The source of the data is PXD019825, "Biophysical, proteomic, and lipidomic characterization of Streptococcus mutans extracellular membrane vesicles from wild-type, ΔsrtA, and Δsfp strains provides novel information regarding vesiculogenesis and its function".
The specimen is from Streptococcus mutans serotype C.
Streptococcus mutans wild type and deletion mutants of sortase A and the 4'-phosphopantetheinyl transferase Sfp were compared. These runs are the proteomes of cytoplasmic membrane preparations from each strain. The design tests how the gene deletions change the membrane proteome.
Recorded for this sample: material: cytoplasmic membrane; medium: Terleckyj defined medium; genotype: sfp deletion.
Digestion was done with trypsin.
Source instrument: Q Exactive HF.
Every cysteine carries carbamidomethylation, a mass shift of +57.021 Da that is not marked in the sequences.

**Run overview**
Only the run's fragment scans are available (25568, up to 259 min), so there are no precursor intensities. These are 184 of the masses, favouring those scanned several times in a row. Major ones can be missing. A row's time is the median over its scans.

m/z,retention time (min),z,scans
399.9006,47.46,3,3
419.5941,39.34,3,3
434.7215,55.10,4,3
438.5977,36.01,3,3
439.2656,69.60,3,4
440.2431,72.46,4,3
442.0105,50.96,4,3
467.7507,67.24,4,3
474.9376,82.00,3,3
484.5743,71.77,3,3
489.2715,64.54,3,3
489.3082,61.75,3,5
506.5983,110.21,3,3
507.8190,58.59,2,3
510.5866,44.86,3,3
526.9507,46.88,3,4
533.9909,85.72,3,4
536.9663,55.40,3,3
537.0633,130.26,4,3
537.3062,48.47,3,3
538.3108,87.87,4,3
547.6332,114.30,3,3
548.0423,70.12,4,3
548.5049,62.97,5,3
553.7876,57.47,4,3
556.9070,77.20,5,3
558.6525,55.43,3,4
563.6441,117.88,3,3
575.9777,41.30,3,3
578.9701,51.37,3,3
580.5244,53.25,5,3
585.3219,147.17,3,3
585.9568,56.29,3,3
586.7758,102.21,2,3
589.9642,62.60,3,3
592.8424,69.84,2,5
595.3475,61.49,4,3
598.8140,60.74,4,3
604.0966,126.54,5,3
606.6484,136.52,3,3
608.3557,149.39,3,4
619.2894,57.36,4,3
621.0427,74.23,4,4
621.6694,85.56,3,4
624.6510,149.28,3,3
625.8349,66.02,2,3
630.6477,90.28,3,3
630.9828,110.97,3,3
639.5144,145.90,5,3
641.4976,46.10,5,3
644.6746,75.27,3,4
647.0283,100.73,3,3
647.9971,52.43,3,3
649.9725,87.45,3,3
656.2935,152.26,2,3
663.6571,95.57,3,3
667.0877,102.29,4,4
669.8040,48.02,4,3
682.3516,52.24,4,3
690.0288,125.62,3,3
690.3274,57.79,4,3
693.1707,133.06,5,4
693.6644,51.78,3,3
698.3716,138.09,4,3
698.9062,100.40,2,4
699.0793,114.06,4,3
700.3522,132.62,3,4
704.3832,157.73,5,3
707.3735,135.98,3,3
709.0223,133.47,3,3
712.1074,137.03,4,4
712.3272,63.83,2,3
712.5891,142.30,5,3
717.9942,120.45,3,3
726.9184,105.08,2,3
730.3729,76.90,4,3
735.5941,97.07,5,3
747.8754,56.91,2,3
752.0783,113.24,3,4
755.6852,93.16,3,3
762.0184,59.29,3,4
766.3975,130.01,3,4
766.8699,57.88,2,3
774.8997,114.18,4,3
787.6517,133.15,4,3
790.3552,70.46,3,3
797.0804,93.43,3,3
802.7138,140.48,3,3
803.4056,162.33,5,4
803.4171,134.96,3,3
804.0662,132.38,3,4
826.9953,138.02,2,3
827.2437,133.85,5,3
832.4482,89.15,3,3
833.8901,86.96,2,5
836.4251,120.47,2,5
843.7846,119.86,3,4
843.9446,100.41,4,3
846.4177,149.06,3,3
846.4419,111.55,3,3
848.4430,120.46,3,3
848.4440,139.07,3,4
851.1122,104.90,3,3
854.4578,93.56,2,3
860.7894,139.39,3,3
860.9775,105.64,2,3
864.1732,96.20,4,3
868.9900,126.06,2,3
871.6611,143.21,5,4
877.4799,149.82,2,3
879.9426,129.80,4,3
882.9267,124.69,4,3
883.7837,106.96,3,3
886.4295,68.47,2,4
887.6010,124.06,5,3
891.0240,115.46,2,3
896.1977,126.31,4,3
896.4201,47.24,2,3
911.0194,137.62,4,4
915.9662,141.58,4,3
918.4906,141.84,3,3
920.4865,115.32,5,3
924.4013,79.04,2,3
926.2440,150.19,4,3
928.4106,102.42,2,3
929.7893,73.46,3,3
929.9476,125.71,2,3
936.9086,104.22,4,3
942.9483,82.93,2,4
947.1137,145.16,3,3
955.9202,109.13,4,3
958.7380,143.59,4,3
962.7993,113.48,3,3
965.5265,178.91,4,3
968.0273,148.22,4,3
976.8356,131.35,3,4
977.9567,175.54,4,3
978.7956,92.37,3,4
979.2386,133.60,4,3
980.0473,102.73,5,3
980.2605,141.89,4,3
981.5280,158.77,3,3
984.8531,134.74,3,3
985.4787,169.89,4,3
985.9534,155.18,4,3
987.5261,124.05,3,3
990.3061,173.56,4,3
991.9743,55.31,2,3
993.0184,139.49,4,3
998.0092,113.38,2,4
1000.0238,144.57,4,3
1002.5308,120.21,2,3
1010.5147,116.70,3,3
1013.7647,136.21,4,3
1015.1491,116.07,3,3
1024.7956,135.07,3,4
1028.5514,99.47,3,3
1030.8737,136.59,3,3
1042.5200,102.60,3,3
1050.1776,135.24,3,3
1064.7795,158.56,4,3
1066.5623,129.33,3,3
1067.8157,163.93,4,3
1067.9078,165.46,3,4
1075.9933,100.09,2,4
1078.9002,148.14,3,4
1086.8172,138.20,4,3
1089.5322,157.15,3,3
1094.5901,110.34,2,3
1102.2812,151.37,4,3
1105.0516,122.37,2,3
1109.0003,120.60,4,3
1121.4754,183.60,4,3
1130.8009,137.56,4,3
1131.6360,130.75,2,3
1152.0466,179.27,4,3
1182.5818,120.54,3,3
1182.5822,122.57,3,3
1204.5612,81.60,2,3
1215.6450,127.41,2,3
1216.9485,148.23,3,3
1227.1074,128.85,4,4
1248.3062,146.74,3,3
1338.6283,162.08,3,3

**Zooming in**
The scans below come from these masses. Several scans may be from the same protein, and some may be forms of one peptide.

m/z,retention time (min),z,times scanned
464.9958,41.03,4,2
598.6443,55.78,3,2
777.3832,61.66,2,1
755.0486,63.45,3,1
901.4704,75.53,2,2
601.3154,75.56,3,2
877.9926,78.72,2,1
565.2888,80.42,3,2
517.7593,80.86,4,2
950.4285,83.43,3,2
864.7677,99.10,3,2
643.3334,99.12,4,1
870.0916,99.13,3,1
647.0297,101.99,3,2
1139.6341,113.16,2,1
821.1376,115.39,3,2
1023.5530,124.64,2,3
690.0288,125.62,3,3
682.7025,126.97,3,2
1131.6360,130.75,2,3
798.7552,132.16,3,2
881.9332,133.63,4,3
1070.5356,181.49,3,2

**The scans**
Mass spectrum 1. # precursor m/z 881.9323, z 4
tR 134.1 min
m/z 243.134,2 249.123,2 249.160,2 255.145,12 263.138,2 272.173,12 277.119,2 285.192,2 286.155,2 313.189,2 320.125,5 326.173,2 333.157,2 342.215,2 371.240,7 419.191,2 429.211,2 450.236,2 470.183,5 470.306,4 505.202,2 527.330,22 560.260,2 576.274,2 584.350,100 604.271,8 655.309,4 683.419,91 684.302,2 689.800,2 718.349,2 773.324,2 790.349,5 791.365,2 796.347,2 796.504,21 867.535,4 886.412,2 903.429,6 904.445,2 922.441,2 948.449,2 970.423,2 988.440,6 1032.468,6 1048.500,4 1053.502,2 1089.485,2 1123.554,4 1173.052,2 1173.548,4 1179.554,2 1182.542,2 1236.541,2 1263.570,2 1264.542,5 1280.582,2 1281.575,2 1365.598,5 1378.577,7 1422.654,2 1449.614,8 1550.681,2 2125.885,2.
Possible identities:
1. GQFGDVWIEFTPNEEGKGFEFENAIVGGVVPR | 99%
Annotation:
m/z 243.134,2[int IE] 249.123,2[int FT] 249.160,2[none] 255.145,12[y2-17] 263.138,2[none] 272.173,12[y2] 277.119,2[int EF] 285.192,2[none] 286.155,2[int VW] 313.189,2[int VGGV] 320.125,5[int FGD] 326.173,2[none] 333.157,2[b3] 342.215,2[y7^2] 371.240,7[y3] 419.191,2[int FGDV] 429.211,2[int WIE] 450.236,2[none] 470.183,5[none] 470.306,4[y4] 505.202,2[b5] 527.330,22[y5] 560.260,2[none] 576.274,2[a6] 584.350,100[y6] 604.271,8[b6] 655.309,4[none] 683.419,91[y7] 684.302,2[none] 689.800,2[none] 718.349,2[none] 773.324,2[b7-17] 790.349,5[b7] 791.365,2[none] 796.347,2[none] 796.504,21[y8] 867.535,4[y9] 886.412,2[b8-17] 903.429,6[b8] 904.445,2[none] 922.441,2[none] 948.449,2[none] 970.423,2[none] 988.440,6[none] 1032.468,6[b9] 1048.500,4[none] 1053.502,2[none] 1089.485,2[none] 1123.554,4[none] 1173.052,2[none] 1173.548,4[none] 1179.554,2[b10] 1182.542,2[none] 1236.541,2[none] 1263.570,2[b11-17] 1264.542,5[none] 1280.582,2[b11] 1281.575,2[b11 iso1] 1365.598,5[none] 1378.577,7[none] 1422.654,2[none] 1449.614,8[none] 1550.681,2[none] 2125.885,2[none].

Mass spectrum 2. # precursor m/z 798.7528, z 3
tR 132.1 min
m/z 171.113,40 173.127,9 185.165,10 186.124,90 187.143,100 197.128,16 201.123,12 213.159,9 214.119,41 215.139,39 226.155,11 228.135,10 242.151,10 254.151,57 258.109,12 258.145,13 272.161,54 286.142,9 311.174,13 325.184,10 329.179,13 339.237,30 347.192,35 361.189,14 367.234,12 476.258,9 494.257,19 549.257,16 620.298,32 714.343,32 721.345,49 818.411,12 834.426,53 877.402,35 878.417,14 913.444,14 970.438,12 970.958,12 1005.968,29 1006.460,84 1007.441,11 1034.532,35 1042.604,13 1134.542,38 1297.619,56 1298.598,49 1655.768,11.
Possible identities:
1. NVFSIQEISQTLTVLTANNSSK | 90%
Annotation:
m/z 171.113,40[none] 173.127,9[none] 185.165,10[none] 186.124,90[a2] 187.143,100[none] 197.128,16[none] 201.123,12[none] 213.159,9[none] 214.119,41[b2] 215.139,39[none] 226.155,11[none] 228.135,10[none] 242.151,10[none] 254.151,57[none] 258.109,12[none] 258.145,13[none] 272.161,54[none] 286.142,9[none] 311.174,13[none] 325.184,10[none] 329.179,13[int SIQ] 339.237,30[none] 347.192,35[none] 361.189,14[b3] 367.234,12[none] 476.258,9[none] 494.257,19[none] 549.257,16[y5] 620.298,32[y6] 714.343,32[none] 721.345,49[y7] 818.411,12[b7] 834.426,53[y8] 877.402,35[none] 878.417,14[none] 913.444,14[none] 970.438,12[none] 970.958,12[none] 1005.968,29[none] 1006.460,84[none] 1007.441,11[none] 1034.532,35[y10] 1042.604,13[none] 1134.542,38[none] 1297.619,56[none] 1298.598,49[none] 1655.768,11[none].
Probable co-eluting peptide: GLTLADGIDEIYKEYGYFAEK, charge 3, m/z 799.06; its peaks: b2 171.113, b3 272.161, y3 347.192, y4 494.257, y6 714.343, y7 877.402, y9 1134.542

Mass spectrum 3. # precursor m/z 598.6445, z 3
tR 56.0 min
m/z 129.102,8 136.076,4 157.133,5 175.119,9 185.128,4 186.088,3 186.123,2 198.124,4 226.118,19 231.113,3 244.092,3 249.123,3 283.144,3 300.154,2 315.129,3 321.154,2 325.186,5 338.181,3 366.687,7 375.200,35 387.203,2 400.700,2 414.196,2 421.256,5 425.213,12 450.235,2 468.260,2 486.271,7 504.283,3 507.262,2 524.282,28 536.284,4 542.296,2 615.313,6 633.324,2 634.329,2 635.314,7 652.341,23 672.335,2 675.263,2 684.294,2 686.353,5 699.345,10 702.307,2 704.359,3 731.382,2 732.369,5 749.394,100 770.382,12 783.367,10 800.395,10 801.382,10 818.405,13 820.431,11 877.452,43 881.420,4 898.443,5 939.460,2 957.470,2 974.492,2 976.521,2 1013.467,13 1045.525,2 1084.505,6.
Possible identities:
1. EFKVEANVGAPQVSYR | 99%
Annotation:
m/z 129.102,8[none] 136.076,4[immonium Y] 157.133,5[none] 175.119,9[y1] 185.128,4[none] 186.088,3[int AN] 186.123,2[none] 198.124,4[int PQ-28] 226.118,19[int PQ] 231.113,3[none] 244.092,3[none] 249.123,3[a2] 283.144,3[none] 300.154,2[none] 315.129,3[int EAN] 321.154,2[y2-17] 325.186,5[int PQV] 338.181,3[y2] 366.687,7[y6-17^2] 375.200,35[y6^2] 387.203,2[b3-18] 400.700,2[b7-18^2] 414.196,2[int VEAN] 421.256,5[none] 425.213,12[y3] 450.235,2[b8-18^2] 468.260,2[none] 486.271,7[b4-18] 504.283,3[b4] 507.262,2[none] 524.282,28[y4] 536.284,4[none] 542.296,2[none] 615.313,6[b5-18] 633.324,2[b5] 634.329,2[y5-18] 635.314,7[y5-17] 652.341,23[y5] 672.335,2[none] 675.263,2[none] 684.294,2[none] 686.353,5[b6-18] 699.345,10[none] 702.307,2[none] 704.359,3[b6] 731.382,2[y6-18] 732.369,5[y6-17] 749.394,100[y6] 770.382,12[none] 783.367,10[none] 800.395,10[b7-18] 801.382,10[b7-17] 818.405,13[b7] 820.431,11[y7] 877.452,43[y8] 881.420,4[none] 898.443,5[none] 939.460,2[none] 957.470,2[b9-17] 974.492,2[b9] 976.521,2[y9] 1013.467,13[none] 1045.525,2[b10] 1084.505,6[none].
Probable co-eluting peptide: LADQAYDFVR, charge 2, m/z 599.30; its peaks: b2 185.128, b3 300.154, y3 421.256, y4 536.284, y5 699.345, y6 770.382, y7 898.443, y8 1013.467, y9 1084.505

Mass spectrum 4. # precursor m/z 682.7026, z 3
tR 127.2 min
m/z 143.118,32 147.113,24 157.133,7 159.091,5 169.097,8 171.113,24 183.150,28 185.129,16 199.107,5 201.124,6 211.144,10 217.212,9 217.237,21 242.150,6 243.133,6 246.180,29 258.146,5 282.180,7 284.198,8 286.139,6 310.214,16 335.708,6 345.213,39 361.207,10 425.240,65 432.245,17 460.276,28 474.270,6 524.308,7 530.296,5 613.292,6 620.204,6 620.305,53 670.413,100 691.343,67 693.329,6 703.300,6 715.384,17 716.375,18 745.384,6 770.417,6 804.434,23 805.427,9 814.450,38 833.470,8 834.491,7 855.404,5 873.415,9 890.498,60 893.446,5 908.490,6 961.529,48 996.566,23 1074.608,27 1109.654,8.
Possible identities:
1. GLIESMANGVLAGYPIVDVK | 99%
Annotation:
m/z 143.118,32[a2] 147.113,24[y1] 157.133,7[int LA-28] 159.091,5[none] 169.097,8[none] 171.113,24[b2] 183.150,28[int PI-28] 185.129,16[int LA] 199.107,5[none] 201.124,6[none] 211.144,10[int PI] 217.212,9[none] 217.237,21[none] 242.150,6[int LAG] 243.133,6[int IE] 246.180,29[y2] 258.146,5[none] 282.180,7[none] 284.198,8[b3] 286.139,6[none] 310.214,16[int PIV] 335.708,6[y6^2] 345.213,39[none] 361.207,10[y3] 425.240,65[int PIVD] 432.245,17[none] 460.276,28[y4] 474.270,6[none] 524.308,7[int PIVDV] 530.296,5[none] 613.292,6[b6-18] 620.204,6[none] 620.305,53[none] 670.413,100[y6] 691.343,67[none] 693.329,6[none] 703.300,6[none] 715.384,17[none] 716.375,18[none] 745.384,6[none] 770.417,6[none] 804.434,23[none] 805.427,9[none] 814.450,38[none] 833.470,8[y7] 834.491,7[none] 855.404,5[b9-18] 873.415,9[b9] 890.498,60[y8] 893.446,5[none] 908.490,6[none] 961.529,48[y9] 996.566,23[none] 1074.608,27[y10] 1109.654,8[none].

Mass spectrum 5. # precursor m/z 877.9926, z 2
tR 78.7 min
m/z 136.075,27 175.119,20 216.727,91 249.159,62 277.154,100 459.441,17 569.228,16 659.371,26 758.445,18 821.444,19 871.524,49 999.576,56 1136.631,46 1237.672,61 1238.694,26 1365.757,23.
Possible identities:
1. LYLQTHQLVLELER | 99%
Annotation:
m/z 136.075,27[immonium Y] 175.119,20[y1] 216.727,91[none] 249.159,62[a2] 277.154,100[b2] 459.441,17[none] 569.228,16[none] 659.371,26[y5] 758.445,18[y6] 821.444,19[y13^2] 871.524,49[y7] 999.576,56[y8] 1136.631,46[y9] 1237.672,61[y10] 1238.694,26[none] 1365.757,23[y11].

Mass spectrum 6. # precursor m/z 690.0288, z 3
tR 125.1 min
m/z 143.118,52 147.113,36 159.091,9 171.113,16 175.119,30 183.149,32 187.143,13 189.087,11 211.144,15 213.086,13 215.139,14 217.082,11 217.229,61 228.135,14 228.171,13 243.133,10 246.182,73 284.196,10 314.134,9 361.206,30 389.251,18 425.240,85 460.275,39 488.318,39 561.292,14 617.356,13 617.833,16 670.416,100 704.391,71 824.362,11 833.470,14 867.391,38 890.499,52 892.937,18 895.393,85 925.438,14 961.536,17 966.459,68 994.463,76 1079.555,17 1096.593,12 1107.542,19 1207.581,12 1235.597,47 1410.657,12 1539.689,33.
Compared with scan 4, this peptide measures about 21.98 Da heavier. Recurring here: scan 4's y1, y2, y3, y4, y6, y7, y8 and y9. Shifted by that mass: that scan's b9 to 895.393.
Possible identities:
1. GLIESMANGVLAGYPIVDVK + a sodium ion in place of a proton (+21.982 Da) (site open) | 90%
Annotation:
m/z 143.118,52[a2] 147.113,36[y1] 159.091,9[none] 171.113,16[b2] 175.119,30[none] 183.149,32[int PI-28] 187.143,13[none] 189.087,11[none] 211.144,15[int PI] 213.086,13[none] 215.139,14[none] 217.082,11[none] 217.229,61[none] 228.135,14[none] 228.171,13[y2-18] 243.133,10[none] 246.182,73[y2] 284.196,10[b3] 314.134,9[none] 361.206,30[y3] 389.251,18[none] 425.240,85[int PIVD] 460.275,39[y4] 488.318,39[none] 561.292,14[none] 617.356,13[none] 617.833,16[none] 670.416,100[y6] 704.391,71[none] 824.362,11[none] 833.470,14[y7] 867.391,38[none] 890.499,52[y8] 892.937,18[y17^2] 895.393,85[b9] 925.438,14[none] 961.536,17[y9] 966.459,68[none] 994.463,76[b10] 1079.555,17[a11] 1096.593,12[none] 1107.542,19[b11] 1207.581,12[none] 1235.597,47[b13] 1410.657,12[none] 1539.689,33[none].

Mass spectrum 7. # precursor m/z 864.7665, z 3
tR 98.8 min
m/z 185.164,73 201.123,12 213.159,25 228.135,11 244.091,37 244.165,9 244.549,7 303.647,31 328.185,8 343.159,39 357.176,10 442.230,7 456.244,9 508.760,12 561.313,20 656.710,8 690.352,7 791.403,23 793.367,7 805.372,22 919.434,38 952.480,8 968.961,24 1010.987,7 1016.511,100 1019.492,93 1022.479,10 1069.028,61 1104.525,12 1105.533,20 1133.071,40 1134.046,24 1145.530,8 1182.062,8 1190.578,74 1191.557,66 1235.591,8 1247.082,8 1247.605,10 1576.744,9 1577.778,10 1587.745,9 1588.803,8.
Possible identities:
1. VLDGAVTVLDAQSGVEPQTETVWR plus a sodium ion in place of a proton (+21.982 Da), site not determined | 40%
Annotation:
m/z 185.164,73[a2] 201.123,12[int VT] 213.159,25[b2] 228.135,11[int GAV] 244.091,37[int DGA] 244.165,9[none] 244.549,7[none] 303.647,31[none] 328.185,8[b3] 343.159,39[int DGAV] 357.176,10[int LDGA] 442.230,7[none] 456.244,9[b5] 508.760,12[y8^2] 561.313,20[y4] 656.710,8[none] 690.352,7[y5] 791.403,23[y6] 793.367,7[none] 805.372,22[none] 919.434,38[y16^2] 952.480,8[none] 968.961,24[y17^2] 1010.987,7[y18-17^2] 1016.511,100[y8] 1019.492,93[y18^2] 1022.479,10[none] 1069.028,61[y19^2] 1104.525,12[none] 1105.533,20[none] 1133.071,40[none] 1134.046,24[none] 1145.530,8[none] 1182.062,8[y22-17^2] 1190.578,74[y22^2] 1191.557,66[none] 1235.591,8[none] 1247.082,8[none] 1247.605,10[none] 1576.744,9[none] 1577.778,10[none] 1587.745,9[none] 1588.803,8[none].

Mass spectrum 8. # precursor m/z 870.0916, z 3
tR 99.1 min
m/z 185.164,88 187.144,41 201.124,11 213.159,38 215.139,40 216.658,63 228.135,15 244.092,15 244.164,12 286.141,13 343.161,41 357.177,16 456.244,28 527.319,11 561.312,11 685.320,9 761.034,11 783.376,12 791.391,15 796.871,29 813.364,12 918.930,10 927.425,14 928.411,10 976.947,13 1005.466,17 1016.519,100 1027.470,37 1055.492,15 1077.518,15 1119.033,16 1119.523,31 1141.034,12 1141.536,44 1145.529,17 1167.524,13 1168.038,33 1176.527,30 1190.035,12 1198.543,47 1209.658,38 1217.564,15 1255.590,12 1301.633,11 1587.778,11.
Possible identities:
1. VLDGAVTVLDAQSGVEPQTETVWR plus a calcium ion in place of two protons (+37.947 Da), site not determined | 40%
Annotation:
m/z 185.164,88[a2] 187.144,41[none] 201.124,11[none] 213.159,38[b2] 215.139,40[none] 216.658,63[none] 228.135,15[int GAV] 244.092,15[int DGA] 244.164,12[none] 286.141,13[none] 343.161,41[int DGAV] 357.177,16[int LDGA] 456.244,28[b5] 527.319,11[none] 561.312,11[y4] 685.320,9[none] 761.034,11[none] 783.376,12[none] 791.391,15[y6] 796.871,29[none] 813.364,12[none] 918.930,10[none] 927.425,14[y16^2] 928.411,10[none] 976.947,13[y17^2] 1005.466,17[none] 1016.519,100[y8] 1027.470,37[y18^2] 1055.492,15[none] 1077.518,15[none] 1119.033,16[none] 1119.523,31[none] 1141.034,12[y21^2] 1141.536,44[none] 1145.529,17[y9] 1167.524,13[none] 1168.038,33[none] 1176.527,30[none] 1190.035,12[y22-17^2] 1198.543,47[y22^2] 1209.658,38[none] 1217.564,15[none] 1255.590,12[none] 1301.633,11[y11] 1587.778,11[y14].

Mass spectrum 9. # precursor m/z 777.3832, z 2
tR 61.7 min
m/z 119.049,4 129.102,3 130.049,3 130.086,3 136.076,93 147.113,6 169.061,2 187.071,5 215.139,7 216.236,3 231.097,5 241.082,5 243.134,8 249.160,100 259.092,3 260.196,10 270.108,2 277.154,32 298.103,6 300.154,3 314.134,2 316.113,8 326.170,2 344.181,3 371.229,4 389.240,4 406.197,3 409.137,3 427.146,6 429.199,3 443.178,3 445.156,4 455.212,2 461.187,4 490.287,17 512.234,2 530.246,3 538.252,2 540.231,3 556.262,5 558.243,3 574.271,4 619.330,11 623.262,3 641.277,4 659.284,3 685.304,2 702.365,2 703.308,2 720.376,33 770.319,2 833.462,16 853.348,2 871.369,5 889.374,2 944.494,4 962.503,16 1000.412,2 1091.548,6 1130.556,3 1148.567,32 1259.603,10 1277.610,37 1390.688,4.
Possible identities:
1. YLEGEEITETELK | 99%
Annotation:
m/z 119.049,4[none] 129.102,3[y1-18] 130.049,3[none] 130.086,3[y1-17] 136.076,93[immonium Y] 147.113,6[y1] 169.061,2[int EG-18] 187.071,5[int EG] 215.139,7[int IT] 216.236,3[none] 231.097,5[int TE] 241.082,5[int EE-18] 243.134,8[int LE] 249.160,100[a2] 259.092,3[int EE] 260.196,10[y2] 270.108,2[none] 277.154,32[b2] 298.103,6[int EGE-18] 300.154,3[int LEG] 314.134,2[none] 316.113,8[int EGE] 326.170,2[int EIT-18] 344.181,3[int EIT] 371.229,4[y3-18] 389.240,4[y3] 406.197,3[b3] 409.137,3[none] 427.146,6[none] 429.199,3[int LEGE] 443.178,3[none] 445.156,4[int EGEE] 455.212,2[none] 461.187,4[int TETE] 490.287,17[y4] 512.234,2[none] 530.246,3[none] 538.252,2[none] 540.231,3[none] 556.262,5[none] 558.243,3[none] 574.271,4[none] 619.330,11[y5] 623.262,3[none] 641.277,4[none] 659.284,3[none] 685.304,2[none] 702.365,2[y6-18] 703.308,2[none] 720.376,33[y6] 770.319,2[none] 833.462,16[y7] 853.348,2[none] 871.369,5[none] 889.374,2[none] 944.494,4[y8-18] 962.503,16[y8] 1000.412,2[none] 1091.548,6[y9] 1130.556,3[y10-18] 1148.567,32[y10] 1259.603,10[y11-18] 1277.610,37[y11] 1390.688,4[y12].

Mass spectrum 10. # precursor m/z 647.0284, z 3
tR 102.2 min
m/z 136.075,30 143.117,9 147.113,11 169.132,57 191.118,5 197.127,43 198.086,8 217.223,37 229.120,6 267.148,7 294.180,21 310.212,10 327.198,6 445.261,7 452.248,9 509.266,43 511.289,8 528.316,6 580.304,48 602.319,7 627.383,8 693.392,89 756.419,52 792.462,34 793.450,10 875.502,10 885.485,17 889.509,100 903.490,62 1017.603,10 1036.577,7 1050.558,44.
Possible identities:
1. KATINVEFFPVLAGSAFK | 99%
Annotation:
m/z 136.075,30[none] 143.117,9[none] 147.113,11[y1] 169.132,57[int PV-28] 191.118,5[none] 197.127,43[int PV] 198.086,8[none] 217.223,37[none] 229.120,6[int VE] 267.148,7[none] 294.180,21[y2] 310.212,10[int PVL] 327.198,6[none] 445.261,7[y9^2] 452.248,9[y4] 509.266,43[y5] 511.289,8[b5-17] 528.316,6[b5] 580.304,48[y6] 602.319,7[none] 627.383,8[b6] 693.392,89[y7] 756.419,52[b7] 792.462,34[y8] 793.450,10[none] 875.502,10[none] 885.485,17[b8-18] 889.509,100[y9] 903.490,62[b8] 1017.603,10[none] 1036.577,7[y10] 1050.558,44[b9].

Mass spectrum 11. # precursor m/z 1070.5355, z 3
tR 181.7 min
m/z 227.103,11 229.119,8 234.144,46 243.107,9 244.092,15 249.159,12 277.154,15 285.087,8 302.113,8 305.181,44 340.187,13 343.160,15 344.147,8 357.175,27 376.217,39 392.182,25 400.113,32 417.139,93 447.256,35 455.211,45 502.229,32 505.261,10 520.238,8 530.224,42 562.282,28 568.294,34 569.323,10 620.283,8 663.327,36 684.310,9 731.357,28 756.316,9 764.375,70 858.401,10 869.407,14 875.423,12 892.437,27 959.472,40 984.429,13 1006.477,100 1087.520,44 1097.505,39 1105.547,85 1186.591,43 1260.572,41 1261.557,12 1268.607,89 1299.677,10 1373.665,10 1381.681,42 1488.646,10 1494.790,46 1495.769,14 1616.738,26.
Possible identities:
1. WDDLPELDLYLDQVLLYVNQTTDAAASK | 99%
Annotation:
m/z 227.103,11[int PE] 229.119,8[int DL] 234.144,46[y2] 243.107,9[int NQ] 244.092,15[int DQ] 249.159,12[int LY-28] 277.154,15[int LY] 285.087,8[none] 302.113,8[b2] 305.181,44[y3] 340.187,13[int LPE] 343.160,15[int DQV] 344.147,8[int DDL] 357.175,27[int LDQ] 376.217,39[y4] 392.182,25[int DLY] 400.113,32[none] 417.139,93[b3] 447.256,35[y5] 455.211,45[int DLPE] 502.229,32[a4] 505.261,10[int LDLY] 520.238,8[int YLDQ] 530.224,42[b4] 562.282,28[y6] 568.294,34[int PELDL] 569.323,10[none] 620.283,8[none] 663.327,36[y7] 684.310,9[none] 731.357,28[int PELDLY] 756.316,9[b6] 764.375,70[y8] 858.401,10[none] 869.407,14[b7] 875.423,12[none] 892.437,27[y9] 959.472,40[none] 984.429,13[b8] 1006.477,100[y10] 1087.520,44[none] 1097.505,39[b9] 1105.547,85[y11] 1186.591,43[none] 1260.572,41[b10] 1261.557,12[none] 1268.607,89[y12] 1299.677,10[none] 1373.665,10[b11] 1381.681,42[y13] 1488.646,10[none] 1494.790,46[y14] 1495.769,14[none] 1616.738,26[b13].

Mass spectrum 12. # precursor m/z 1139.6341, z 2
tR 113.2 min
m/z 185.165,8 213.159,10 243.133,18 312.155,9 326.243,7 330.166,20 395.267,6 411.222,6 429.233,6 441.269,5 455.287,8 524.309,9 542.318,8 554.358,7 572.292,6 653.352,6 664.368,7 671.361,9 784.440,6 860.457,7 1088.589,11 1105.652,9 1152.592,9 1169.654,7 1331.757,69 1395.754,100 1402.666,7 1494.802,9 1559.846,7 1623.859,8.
Possible identities:
1. VILESIEVPEPVIQLM(+15.99)VEPK | 90%
Annotation:
m/z 185.165,8[a2] 213.159,10[b2] 243.133,18[int LE] 312.155,9[int LES-18] 326.243,7[b3] 330.166,20[int LES] 395.267,6[none] 411.222,6[none] 429.233,6[int SIEV] 441.269,5[none] 455.287,8[b4] 524.309,9[b5-18] 542.318,8[b5] 554.358,7[none] 572.292,6[none] 653.352,6[none] 664.368,7[int PEPVIQ] 671.361,9[none] 784.440,6[b7] 860.457,7[y7] 1088.589,11[none] 1105.652,9[y10-64] 1152.592,9[none] 1169.654,7[y10] 1331.757,69[y12-64] 1395.754,100[y12] 1402.666,7[none] 1494.802,9[y13] 1559.846,7[none] 1623.859,8[y14].

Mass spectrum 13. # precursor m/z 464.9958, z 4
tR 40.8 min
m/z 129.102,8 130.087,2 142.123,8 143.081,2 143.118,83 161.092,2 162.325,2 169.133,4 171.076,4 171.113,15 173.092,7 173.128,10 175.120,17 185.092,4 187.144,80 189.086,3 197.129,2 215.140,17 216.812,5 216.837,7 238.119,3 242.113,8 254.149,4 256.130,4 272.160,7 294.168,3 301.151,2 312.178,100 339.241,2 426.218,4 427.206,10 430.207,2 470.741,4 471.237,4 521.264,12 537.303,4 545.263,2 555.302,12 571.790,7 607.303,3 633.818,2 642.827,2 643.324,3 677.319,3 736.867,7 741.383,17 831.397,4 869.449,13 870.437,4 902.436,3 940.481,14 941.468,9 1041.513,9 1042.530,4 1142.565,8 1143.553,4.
Possible identities:
1. GITITSAATTAQWKDHR | 99%
Annotation:
m/z 129.102,8[none] 130.087,2[none] 142.123,8[none] 143.081,2[int AA] 143.118,83[a2] 161.092,2[int TS-28] 162.325,2[none] 169.133,4[none] 171.076,4[int TS-18] 171.113,15[b2] 173.092,7[int AT] 173.128,10[none] 175.120,17[y1] 185.092,4[none] 187.144,80[int IT-28] 189.086,3[int TS] 197.129,2[int IT-18] 215.140,17[int IT] 216.812,5[none] 216.837,7[none] 238.119,3[none] 242.113,8[none] 254.149,4[b3-18] 256.130,4[none] 272.160,7[b3] 294.168,3[y2-18] 301.151,2[int TAQ] 312.178,100[y2] 339.241,2[none] 426.218,4[y6-18^2] 427.206,10[y3] 430.207,2[int WKD] 470.741,4[y7^2] 471.237,4[none] 521.264,12[y8^2] 537.303,4[none] 545.263,2[none] 555.302,12[y4] 571.790,7[y9^2] 607.303,3[y10^2] 633.818,2[y11-18^2] 642.827,2[y11^2] 643.324,3[y11^2 iso1] 677.319,3[none] 736.867,7[y13^2] 741.383,17[y5] 831.397,4[none] 869.449,13[y6] 870.437,4[none] 902.436,3[none] 940.481,14[y7] 941.468,9[none] 1041.513,9[y8] 1042.530,4[none] 1142.565,8[y9] 1143.553,4[none].

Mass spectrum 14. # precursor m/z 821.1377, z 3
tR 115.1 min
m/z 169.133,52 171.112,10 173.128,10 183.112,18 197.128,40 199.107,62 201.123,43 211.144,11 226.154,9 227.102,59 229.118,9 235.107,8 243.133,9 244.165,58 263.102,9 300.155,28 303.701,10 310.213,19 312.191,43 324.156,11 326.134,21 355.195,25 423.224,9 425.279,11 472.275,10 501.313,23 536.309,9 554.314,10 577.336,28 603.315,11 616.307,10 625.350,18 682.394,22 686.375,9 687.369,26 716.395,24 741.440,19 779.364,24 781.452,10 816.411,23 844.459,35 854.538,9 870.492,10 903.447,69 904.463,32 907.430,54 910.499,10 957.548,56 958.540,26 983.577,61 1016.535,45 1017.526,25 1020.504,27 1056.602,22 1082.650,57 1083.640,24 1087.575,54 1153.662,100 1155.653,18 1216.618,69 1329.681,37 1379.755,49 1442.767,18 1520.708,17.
Possible identities:
1. AKVILESIEVPEPVIQLMVEPK | 99%
Annotation:
m/z 169.133,52[none] 171.112,10[none] 173.128,10[none] 183.112,18[b2-17] 197.128,40[none] 199.107,62[none] 201.123,43[none] 211.144,11[none] 226.154,9[y2-18] 227.102,59[none] 229.118,9[none] 235.107,8[none] 243.133,9[none] 244.165,58[y2] 263.102,9[none] 300.155,28[none] 303.701,10[none] 310.213,19[int PVI] 312.191,43[none] 324.156,11[int PEP] 326.134,21[none] 355.195,25[y3-18] 423.224,9[int VPEP] 425.279,11[none] 472.275,10[y4] 501.313,23[none] 536.309,9[int PEPVI] 554.314,10[none] 577.336,28[y10^2] 603.315,11[y5] 616.307,10[none] 625.350,18[none] 682.394,22[int PVIQLM] 686.375,9[none] 687.369,26[none] 716.395,24[y6] 741.440,19[b7] 779.364,24[none] 781.452,10[none] 816.411,23[none] 844.459,35[y7] 854.538,9[b8] 870.492,10[none] 903.447,69[none] 904.463,32[none] 907.430,54[none] 910.499,10[none] 957.548,56[y8] 958.540,26[none] 983.577,61[b9] 1016.535,45[none] 1017.526,25[none] 1020.504,27[none] 1056.602,22[y9] 1082.650,57[b10] 1083.640,24[none] 1087.575,54[none] 1153.662,100[y10] 1155.653,18[none] 1216.618,69[none] 1329.681,37[none] 1379.755,49[y12] 1442.767,18[none] 1520.708,17[none].
Probable co-eluting peptide: TPLLEALSEADNVLR, charge 2, m/z 820.95; its peaks: b2 199.107, b3 312.191, y4 501.313, b5 554.314, b6 625.350, y8 903.447, y9 1016.535, y10 1087.575, y11 1216.618

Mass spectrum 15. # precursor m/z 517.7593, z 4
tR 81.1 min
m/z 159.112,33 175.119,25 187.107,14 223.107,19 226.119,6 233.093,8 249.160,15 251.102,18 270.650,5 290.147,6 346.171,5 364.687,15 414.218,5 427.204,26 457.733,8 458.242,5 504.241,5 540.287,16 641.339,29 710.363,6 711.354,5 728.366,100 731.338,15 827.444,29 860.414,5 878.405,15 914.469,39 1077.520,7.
Possible identities:
1. MDKIGADFLYSVSTLHDR | 99%
Annotation:
m/z 159.112,33[int SV-28] 175.119,25[y1] 187.107,14[int SV] 223.107,19[int YS-28] 226.119,6[none] 233.093,8[int YS-18] 249.160,15[none] 251.102,18[int YS] 270.650,5[y4^2] 290.147,6[y2] 346.171,5[none] 364.687,15[y6^2] 414.218,5[y7^2] 427.204,26[y3] 457.733,8[y8^2] 458.242,5[none] 504.241,5[none] 540.287,16[y4] 641.339,29[y5] 710.363,6[y6-18] 711.354,5[none] 728.366,100[y6] 731.338,15[b7] 827.444,29[y7] 860.414,5[none] 878.405,15[b8] 914.469,39[y8] 1077.520,7[y9].

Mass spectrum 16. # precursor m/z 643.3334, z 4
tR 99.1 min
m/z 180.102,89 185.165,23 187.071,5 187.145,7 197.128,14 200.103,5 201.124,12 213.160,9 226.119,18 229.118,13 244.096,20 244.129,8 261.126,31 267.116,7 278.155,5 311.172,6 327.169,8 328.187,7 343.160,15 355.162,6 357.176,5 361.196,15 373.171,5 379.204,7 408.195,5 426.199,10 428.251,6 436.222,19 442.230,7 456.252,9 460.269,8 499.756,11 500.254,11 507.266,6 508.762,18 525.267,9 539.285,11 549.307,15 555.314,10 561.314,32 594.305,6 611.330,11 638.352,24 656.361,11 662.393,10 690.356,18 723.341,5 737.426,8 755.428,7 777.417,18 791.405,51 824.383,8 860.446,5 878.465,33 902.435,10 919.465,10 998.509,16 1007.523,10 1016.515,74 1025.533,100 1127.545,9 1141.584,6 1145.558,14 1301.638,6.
Possible identities:
1. VLDGAVTVLDAQSGVEPQTETVWR | 99%
Annotation:
m/z 180.102,89[none] 185.165,23[a2] 187.071,5[int DA] 187.145,7[none] 197.128,14[none] 200.103,5[int AQ] 201.124,12[int VT] 213.160,9[b2] 226.119,18[int PQ] 229.118,13[int LD] 244.096,20[none] 244.129,8[int SGV] 261.126,31[none] 267.116,7[none] 278.155,5[none] 311.172,6[none] 327.169,8[int PQT] 328.187,7[b3] 343.160,15[int DGAV] 355.162,6[int EPQ] 357.176,5[int LDGA] 361.196,15[y2] 373.171,5[int SGVE] 379.204,7[none] 408.195,5[none] 426.199,10[none] 428.251,6[none] 436.222,19[none] 442.230,7[none] 456.252,9[none] 460.269,8[y3] 499.756,11[y8-18^2] 500.254,11[y8-18^2 iso1] 507.266,6[none] 508.762,18[y8^2] 525.267,9[none] 539.285,11[none] 549.307,15[none] 555.314,10[b6] 561.314,32[y4] 594.305,6[none] 611.330,11[none] 638.352,24[b7-18] 656.361,11[b7] 662.393,10[none] 690.356,18[y5] 723.341,5[none] 737.426,8[b8-18] 755.428,7[b8] 777.417,18[none] 791.405,51[y6] 824.383,8[none] 860.446,5[none] 878.465,33[none] 902.435,10[y7-17] 919.465,10[y7] 998.509,16[y8-18] 1007.523,10[none] 1016.515,74[y8] 1025.533,100[none] 1127.545,9[y9-18] 1141.584,6[none] 1145.558,14[y9] 1301.638,6[y11].

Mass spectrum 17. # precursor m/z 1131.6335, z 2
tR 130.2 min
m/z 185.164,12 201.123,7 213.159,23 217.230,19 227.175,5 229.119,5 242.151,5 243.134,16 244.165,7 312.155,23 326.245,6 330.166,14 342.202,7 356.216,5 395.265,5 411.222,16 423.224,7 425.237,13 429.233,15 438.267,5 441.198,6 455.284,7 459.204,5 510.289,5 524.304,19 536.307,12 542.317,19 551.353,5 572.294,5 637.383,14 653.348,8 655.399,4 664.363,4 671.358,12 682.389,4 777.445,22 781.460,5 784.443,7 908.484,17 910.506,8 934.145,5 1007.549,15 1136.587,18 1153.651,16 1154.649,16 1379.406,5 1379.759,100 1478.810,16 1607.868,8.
Relative to scan 12, the neutral mass is about 16.00 Da lighter. The peaks in common include scan 12's b2, b3, b4, b5 and b7. Shifted by that mass: scan 12's y10 to 1153.651, y12 to 1379.759, y13 to 1478.810, y14 to 1607.868.
Possible identities:
1. VILESIEVPEPVIQLMVEPK | 90%
Annotation:
m/z 185.164,12[a2] 201.123,7[int SI] 213.159,23[b2] 217.230,19[none] 227.175,5[int IL] 229.119,5[int EV] 242.151,5[int IQ] 243.134,16[int LE] 244.165,7[y2] 312.155,23[int LES-18] 326.245,6[b3] 330.166,14[int LES] 342.202,7[int IEV] 356.216,5[int ILE] 395.265,5[none] 411.222,16[none] 423.224,7[int VPEP] 425.237,13[none] 429.233,15[int SIEV] 438.267,5[int PVIQ] 441.198,6[none] 455.284,7[b4] 459.204,5[int ESIE] 510.289,5[none] 524.304,19[b5-18] 536.307,12[int PEPVI] 542.317,19[b5] 551.353,5[int PVIQL] 572.294,5[none] 637.383,14[b6-18] 653.348,8[none] 655.399,4[b6] 664.363,4[int PEPVIQ] 671.358,12[none] 682.389,4[none] 777.445,22[none] 781.460,5[none] 784.443,7[b7] 908.484,17[none] 910.506,8[none] 934.145,5[none] 1007.549,15[none] 1136.587,18[none] 1153.651,16[y10] 1154.649,16[y10 iso1] 1379.406,5[none] 1379.759,100[y12] 1478.810,16[y13] 1607.868,8[y14].

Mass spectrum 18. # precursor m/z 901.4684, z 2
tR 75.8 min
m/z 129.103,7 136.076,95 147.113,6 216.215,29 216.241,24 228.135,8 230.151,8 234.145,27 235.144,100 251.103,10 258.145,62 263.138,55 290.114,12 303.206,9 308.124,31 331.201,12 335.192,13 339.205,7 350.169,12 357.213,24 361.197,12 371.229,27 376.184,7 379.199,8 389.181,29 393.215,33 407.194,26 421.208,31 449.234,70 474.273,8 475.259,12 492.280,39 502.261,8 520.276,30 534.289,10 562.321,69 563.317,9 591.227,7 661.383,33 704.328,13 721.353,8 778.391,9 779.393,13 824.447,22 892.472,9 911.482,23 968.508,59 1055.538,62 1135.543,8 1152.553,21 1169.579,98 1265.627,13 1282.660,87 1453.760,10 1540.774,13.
Possible identities:
1. VYSGILNSGSYVLNTSK | 99%
Annotation:
m/z 129.103,7[y1-18] 136.076,95[immonium Y] 147.113,6[y1] 216.215,29[none] 216.241,24[none] 228.135,8[int LN] 230.151,8[none] 234.145,27[y2] 235.144,100[a2] 251.103,10[int YS] 258.145,62[int SGI] 263.138,55[b2] 290.114,12[int YSG-18] 303.206,9[none] 308.124,31[int YSG] 331.201,12[none] 335.192,13[y3] 339.205,7[none] 350.169,12[b3] 357.213,24[none] 361.197,12[none] 371.229,27[int SGIL] 376.184,7[none] 379.199,8[a4] 389.181,29[b4-18] 393.215,33[none] 407.194,26[b4] 421.208,31[int YSGI] 449.234,70[y4] 474.273,8[none] 475.259,12[none] 492.280,39[a5] 502.261,8[b5-18] 520.276,30[b5] 534.289,10[none] 562.321,69[y5] 563.317,9[none] 591.227,7[none] 661.383,33[y6] 704.328,13[none] 721.353,8[none] 778.391,9[none] 779.393,13[none] 824.447,22[y7] 892.472,9[precursor-18^2] 911.482,23[y8] 968.508,59[y9] 1055.538,62[y10] 1135.543,8[none] 1152.553,21[y11-17] 1169.579,98[y11] 1265.627,13[y12-17] 1282.660,87[y12] 1453.760,10[none] 1540.774,13[none].

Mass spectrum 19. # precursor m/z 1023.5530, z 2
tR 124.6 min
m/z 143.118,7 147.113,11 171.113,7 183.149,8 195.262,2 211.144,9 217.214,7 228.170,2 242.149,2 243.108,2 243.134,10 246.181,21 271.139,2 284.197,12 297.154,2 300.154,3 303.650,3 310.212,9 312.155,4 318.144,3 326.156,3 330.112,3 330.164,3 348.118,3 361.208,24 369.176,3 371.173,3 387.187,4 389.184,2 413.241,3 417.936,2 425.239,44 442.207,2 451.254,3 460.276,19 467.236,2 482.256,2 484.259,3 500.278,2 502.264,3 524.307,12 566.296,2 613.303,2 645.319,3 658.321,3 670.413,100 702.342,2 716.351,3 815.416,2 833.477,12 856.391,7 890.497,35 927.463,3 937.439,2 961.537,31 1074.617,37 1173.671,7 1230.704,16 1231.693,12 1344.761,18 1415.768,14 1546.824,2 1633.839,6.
Same neutral mass as scan 4, at another charge, but 3 min earlier. Shared peaks include that scan's y2, y3, y4, y6, y7, y8, y9 and y10.
Possible identities:
1. GLIESMANGVLAGYPIVDVK | 99%
Annotation:
m/z 143.118,7[a2] 147.113,11[y1] 171.113,7[b2] 183.149,8[int PI-28] 195.262,2[none] 211.144,9[int PI] 217.214,7[none] 228.170,2[y2-18] 242.149,2[int LAG] 243.108,2[int ANG] 243.134,10[int IE] 246.181,21[y2] 271.139,2[int NGV] 284.197,12[b3] 297.154,2[none] 300.154,3[none] 303.650,3[none] 310.212,9[int PIV] 312.155,4[int IES-18] 318.144,3[int GYP] 326.156,3[none] 330.112,3[none] 330.164,3[int IES] 348.118,3[none] 361.208,24[y3] 369.176,3[none] 371.173,3[none] 387.187,4[none] 389.184,2[int AGYP] 413.241,3[b4] 417.936,2[none] 425.239,44[int PIVD] 442.207,2[none] 451.254,3[none] 460.276,19[y4] 467.236,2[none] 482.256,2[b5-18] 484.259,3[none] 500.278,2[b5] 502.264,3[none] 524.307,12[int PIVDV] 566.296,2[none] 613.303,2[b6-18] 645.319,3[none] 658.321,3[none] 670.413,100[y6] 702.342,2[b7] 716.351,3[none] 815.416,2[none] 833.477,12[y7] 856.391,7[b9-17] 890.497,35[y8] 927.463,3[none] 937.439,2[none] 961.537,31[y9] 1074.617,37[y10] 1173.671,7[y11] 1230.704,16[y12] 1231.693,12[none] 1344.761,18[y13] 1415.768,14[y14] 1546.824,2[y15] 1633.839,6[y16].

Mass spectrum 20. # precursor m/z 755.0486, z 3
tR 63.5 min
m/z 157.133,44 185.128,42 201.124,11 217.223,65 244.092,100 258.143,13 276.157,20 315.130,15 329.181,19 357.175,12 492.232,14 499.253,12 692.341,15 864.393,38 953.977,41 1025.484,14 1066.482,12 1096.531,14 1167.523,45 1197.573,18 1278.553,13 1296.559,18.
Possible identities:
1. AGDIAAAVGLKETTTGDSLTDEK | 99%
Annotation:
m/z 157.133,44[int IA-28] 185.128,42[int IA] 201.124,11[int SL] 217.223,65[none] 244.092,100[b3] 258.143,13[y2-18] 276.157,20[y2] 315.130,15[none] 329.181,19[a4] 357.175,12[b4] 492.232,14[y4] 499.253,12[b6] 692.341,15[y6] 864.393,38[y8] 953.977,41[y19^2] 1025.484,14[none] 1066.482,12[y10] 1096.531,14[y22^2] 1167.523,45[y11] 1197.573,18[none] 1278.553,13[y12-18] 1296.559,18[y12].

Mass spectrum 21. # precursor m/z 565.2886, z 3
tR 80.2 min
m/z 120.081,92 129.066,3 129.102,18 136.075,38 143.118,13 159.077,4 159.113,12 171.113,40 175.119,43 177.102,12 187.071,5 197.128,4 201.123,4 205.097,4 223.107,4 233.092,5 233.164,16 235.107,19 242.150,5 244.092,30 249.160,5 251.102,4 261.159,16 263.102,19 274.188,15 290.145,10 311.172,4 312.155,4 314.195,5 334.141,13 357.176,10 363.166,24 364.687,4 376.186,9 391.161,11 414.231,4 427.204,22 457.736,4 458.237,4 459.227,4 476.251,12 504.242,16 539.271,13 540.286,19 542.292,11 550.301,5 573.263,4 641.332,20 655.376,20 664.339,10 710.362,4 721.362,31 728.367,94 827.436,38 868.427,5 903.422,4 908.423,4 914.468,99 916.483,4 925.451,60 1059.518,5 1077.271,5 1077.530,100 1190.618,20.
Relative to scan 15, the neutral mass is about 374.16 Da lighter. The peaks in common include scan 15's y4, y5, y6, y6^2, y7, y8, y8^2 and y9. Moved by the same mass: scan 15's b7 to 357.176 (b4 here), b8 to 504.242 (b5 here).
Possible identities:
1. IGADFLYSVSTLHDR | 99%
Annotation:
m/z 120.081,92[immonium F] 129.066,3[int GA] 129.102,18[none] 136.075,38[immonium Y] 143.118,13[a2] 159.077,4[none] 159.113,12[none] 171.113,40[b2] 175.119,43[y1] 177.102,12[none] 187.071,5[none] 197.128,4[none] 201.123,4[none] 205.097,4[y3-18^2] 223.107,4[int YS-28] 233.092,5[int YS-18] 233.164,16[int FL-28] 235.107,19[int DF-28] 242.150,5[b3] 244.092,30[int GAD] 249.160,5[none] 251.102,4[int YS] 261.159,16[int FL] 263.102,19[int DF] 274.188,15[none] 290.145,10[y2] 311.172,4[none] 312.155,4[none] 314.195,5[none] 334.141,13[int ADF] 357.176,10[b4] 363.166,24[none] 364.687,4[y6^2] 376.186,9[int DFL] 391.161,11[int GADF] 414.231,4[none] 427.204,22[y3] 457.736,4[y8^2] 458.237,4[y8^2 iso1] 459.227,4[none] 476.251,12[a5] 504.242,16[b5] 539.271,13[y9^2] 540.286,19[y4] 542.292,11[none] 550.301,5[none] 573.263,4[none] 641.332,20[y5] 655.376,20[none] 664.339,10[none] 710.362,4[y6-18] 721.362,31[none] 728.367,94[y6] 827.436,38[y7] 868.427,5[none] 903.422,4[none] 908.423,4[none] 914.468,99[y8] 916.483,4[none] 925.451,60[none] 1059.518,5[y9-18] 1077.271,5[none] 1077.530,100[y9] 1190.618,20[y10].
Probable co-eluting peptide: GEKVQLIGFGNFEVR, charge 3, m/z 564.98; its peaks: b2 187.071, y2 274.188, b4 414.231, b5 542.292, y4 550.301, b6 655.376, y5 664.339, y6 721.362, y7 868.427, y8 925.451

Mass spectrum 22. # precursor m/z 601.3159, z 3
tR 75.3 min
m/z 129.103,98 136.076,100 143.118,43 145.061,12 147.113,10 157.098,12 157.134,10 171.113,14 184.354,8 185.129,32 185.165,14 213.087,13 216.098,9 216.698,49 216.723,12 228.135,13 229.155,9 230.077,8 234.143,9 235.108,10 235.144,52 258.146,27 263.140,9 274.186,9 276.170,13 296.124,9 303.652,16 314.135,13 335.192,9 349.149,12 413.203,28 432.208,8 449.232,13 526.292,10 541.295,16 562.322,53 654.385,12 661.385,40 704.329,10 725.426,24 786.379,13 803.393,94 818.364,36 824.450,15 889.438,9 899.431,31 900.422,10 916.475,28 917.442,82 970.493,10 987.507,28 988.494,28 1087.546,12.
The same neutral mass as scan 18, in a different charge state and at about the same time. Shared peaks include scan 18's b2, y1, y2, y3, y4, y5, y6 and y7.
Possible identities:
1. VYSGILNSGSYVLNTSK | 99%
Annotation:
m/z 129.103,98[y1-18] 136.076,100[immonium Y] 143.118,43[none] 145.061,12[none] 147.113,10[y1] 157.098,12[none] 157.134,10[none] 171.113,14[none] 184.354,8[none] 185.129,32[none] 185.165,14[none] 213.087,13[none] 216.098,9[none] 216.698,49[none] 216.723,12[none] 228.135,13[none] 229.155,9[none] 230.077,8[none] 234.143,9[y2] 235.108,10[none] 235.144,52[a2] 258.146,27[int SGI] 263.140,9[b2] 274.186,9[none] 276.170,13[none] 296.124,9[none] 303.652,16[none] 314.135,13[none] 335.192,9[y3] 349.149,12[none] 413.203,28[none] 432.208,8[y4-17] 449.232,13[y4] 526.292,10[none] 541.295,16[none] 562.322,53[y5] 654.385,12[none] 661.385,40[y6] 704.329,10[none] 725.426,24[none] 786.379,13[none] 803.393,94[none] 818.364,36[none] 824.450,15[y7] 889.438,9[none] 899.431,31[none] 900.422,10[none] 916.475,28[none] 917.442,82[none] 970.493,10[none] 987.507,28[none] 988.494,28[none] 1087.546,12[none].

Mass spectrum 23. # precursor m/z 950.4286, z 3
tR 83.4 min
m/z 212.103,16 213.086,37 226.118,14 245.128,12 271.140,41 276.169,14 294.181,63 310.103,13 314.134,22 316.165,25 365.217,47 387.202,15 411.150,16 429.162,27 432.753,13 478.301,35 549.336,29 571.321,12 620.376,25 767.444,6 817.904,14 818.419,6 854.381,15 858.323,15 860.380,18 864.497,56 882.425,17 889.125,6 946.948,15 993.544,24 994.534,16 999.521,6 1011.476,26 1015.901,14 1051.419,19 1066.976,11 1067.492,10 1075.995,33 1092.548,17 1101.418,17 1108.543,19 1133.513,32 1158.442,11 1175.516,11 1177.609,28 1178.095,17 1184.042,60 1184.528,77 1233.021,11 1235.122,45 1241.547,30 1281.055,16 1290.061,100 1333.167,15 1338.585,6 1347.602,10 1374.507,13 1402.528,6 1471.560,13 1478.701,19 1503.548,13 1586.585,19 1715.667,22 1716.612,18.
Possible identities:
1. GVNPDTDEEEERPASDDEPFAALAFK | 99%
Annotation:
m/z 212.103,16[int NP] 213.086,37[int PD] 226.118,14[none] 245.128,12[int PF] 271.140,41[b3] 276.169,14[y2-18] 294.181,63[y2] 310.103,13[none] 314.134,22[int PDT] 316.165,25[int PFA] 365.217,47[y3] 387.202,15[int PFAA] 411.150,16[none] 429.162,27[int PDTD] 432.753,13[y8^2] 478.301,35[y4] 549.336,29[y5] 571.321,12[int PFAALA] 620.376,25[y6] 767.444,6[y7] 817.904,14[y15^2] 818.419,6[none] 854.381,15[none] 858.323,15[none] 860.380,18[y23^3] 864.497,56[y8] 882.425,17[y16^2] 889.125,6[none] 946.948,15[y17^2] 993.544,24[y9] 994.534,16[none] 999.521,6[none] 1011.476,26[y18^2] 1015.901,14[none] 1051.419,19[none] 1066.976,11[y19-18^2] 1067.492,10[y19-17^2] 1075.995,33[y19^2] 1092.548,17[none] 1101.418,17[none] 1108.543,19[none] 1133.513,32[y20^2] 1158.442,11[none] 1175.516,11[y21-17^2] 1177.609,28[none] 1178.095,17[none] 1184.042,60[y21^2] 1184.528,77[none] 1233.021,11[y22-17^2] 1235.122,45[none] 1241.547,30[y22^2] 1281.055,16[y23-18^2] 1290.061,100[y23^2] 1333.167,15[none] 1338.585,6[y24-17^2] 1347.602,10[none] 1374.507,13[none] 1402.528,6[none] 1471.560,13[none] 1478.701,19[y14] 1503.548,13[none] 1586.585,19[none] 1715.667,22[none] 1716.612,18[none].

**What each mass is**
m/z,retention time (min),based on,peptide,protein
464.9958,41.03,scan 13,GITITSAATTAQWKDHR,fusA
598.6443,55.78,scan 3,EFKVEANVGAPQVSYR,fusA
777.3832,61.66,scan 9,YLEGEEITETELK,fusA
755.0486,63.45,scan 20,AGDIAAAVGLKETTTGDSLTDEK,fusA
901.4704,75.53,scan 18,VYSGILNSGSYVLNTSK,fusA
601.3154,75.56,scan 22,VYSGILNSGSYVLNTSK,fusA
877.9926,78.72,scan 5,LYLQTHQLVLELER,DUF1836 domain-containing protein (A0AAX1K5D8)
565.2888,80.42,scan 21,IGADFLYSVSTLHDR,fusA
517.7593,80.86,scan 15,MDKIGADFLYSVSTLHDR,fusA
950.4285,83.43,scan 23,GVNPDTDEEEERPASDDEPFAALAFK,fusA
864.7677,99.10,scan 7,VLDGAVTVLDAQSGVEPQTETVWR with a sodium ion in place of a proton (+21.982 Da); the site is not settled (only a guess),"fusA, if the peptide is right"
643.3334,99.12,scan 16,VLDGAVTVLDAQSGVEPQTETVWR,fusA
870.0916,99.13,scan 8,VLDGAVTVLDAQSGVEPQTETVWR with a calcium ion in place of two protons (+37.947 Da); the site is not settled (only a guess),"fusA, if the peptide is right"
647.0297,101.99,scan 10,KATINVEFFPVLAGSAFK,fusA
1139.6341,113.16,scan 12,VILESIEVPEPVIQLM(+15.99)VEPK,fusA
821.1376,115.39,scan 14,AKVILESIEVPEPVIQLMVEPK,fusA
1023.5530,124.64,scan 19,GLIESMANGVLAGYPIVDVK,fusA
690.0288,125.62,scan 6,GLIESMANGVLAGYPIVDVK + a sodium ion in place of a proton (+21.982 Da) (site open),fusA
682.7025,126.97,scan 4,GLIESMANGVLAGYPIVDVK,fusA
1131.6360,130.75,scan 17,VILESIEVPEPVIQLMVEPK,fusA
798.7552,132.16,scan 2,NVFSIQEISQTLTVLTANNSSK,DUF1836 domain-containing protein (A0AAX1K5D8)
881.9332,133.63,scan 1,GQFGDVWIEFTPNEEGKGFEFENAIVGGVVPR,fusA
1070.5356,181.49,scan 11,WDDLPELDLYLDQVLLYVNQTTDAAASK,DUF1836 domain-containing protein (A0AAX1K5D8)

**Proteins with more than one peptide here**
- Scans 1, 3, 4, 6, 9, 10, 12, 13, 14, 15, 16, 17, 18, 19, 20, 21, 22 and 23: 14 peptides of Elongation factor G (fusA, Q8DVV4). These scans cover residues 60-76, 98-121, 137-154, 229-241, 246-263, 289-314, 329-345, 370-414, 467-482, 503-534 and 543-562 of its 693 residues. Scans 7 and 8 may belong here too.
- Scans 2, 5 and 11: 3 peptides of DUF1836 domain-containing protein (IGS65_003490, A0AAX1K5D8). These scans cover residues 9-36, 78-99 and 130-143 of its 156 residues.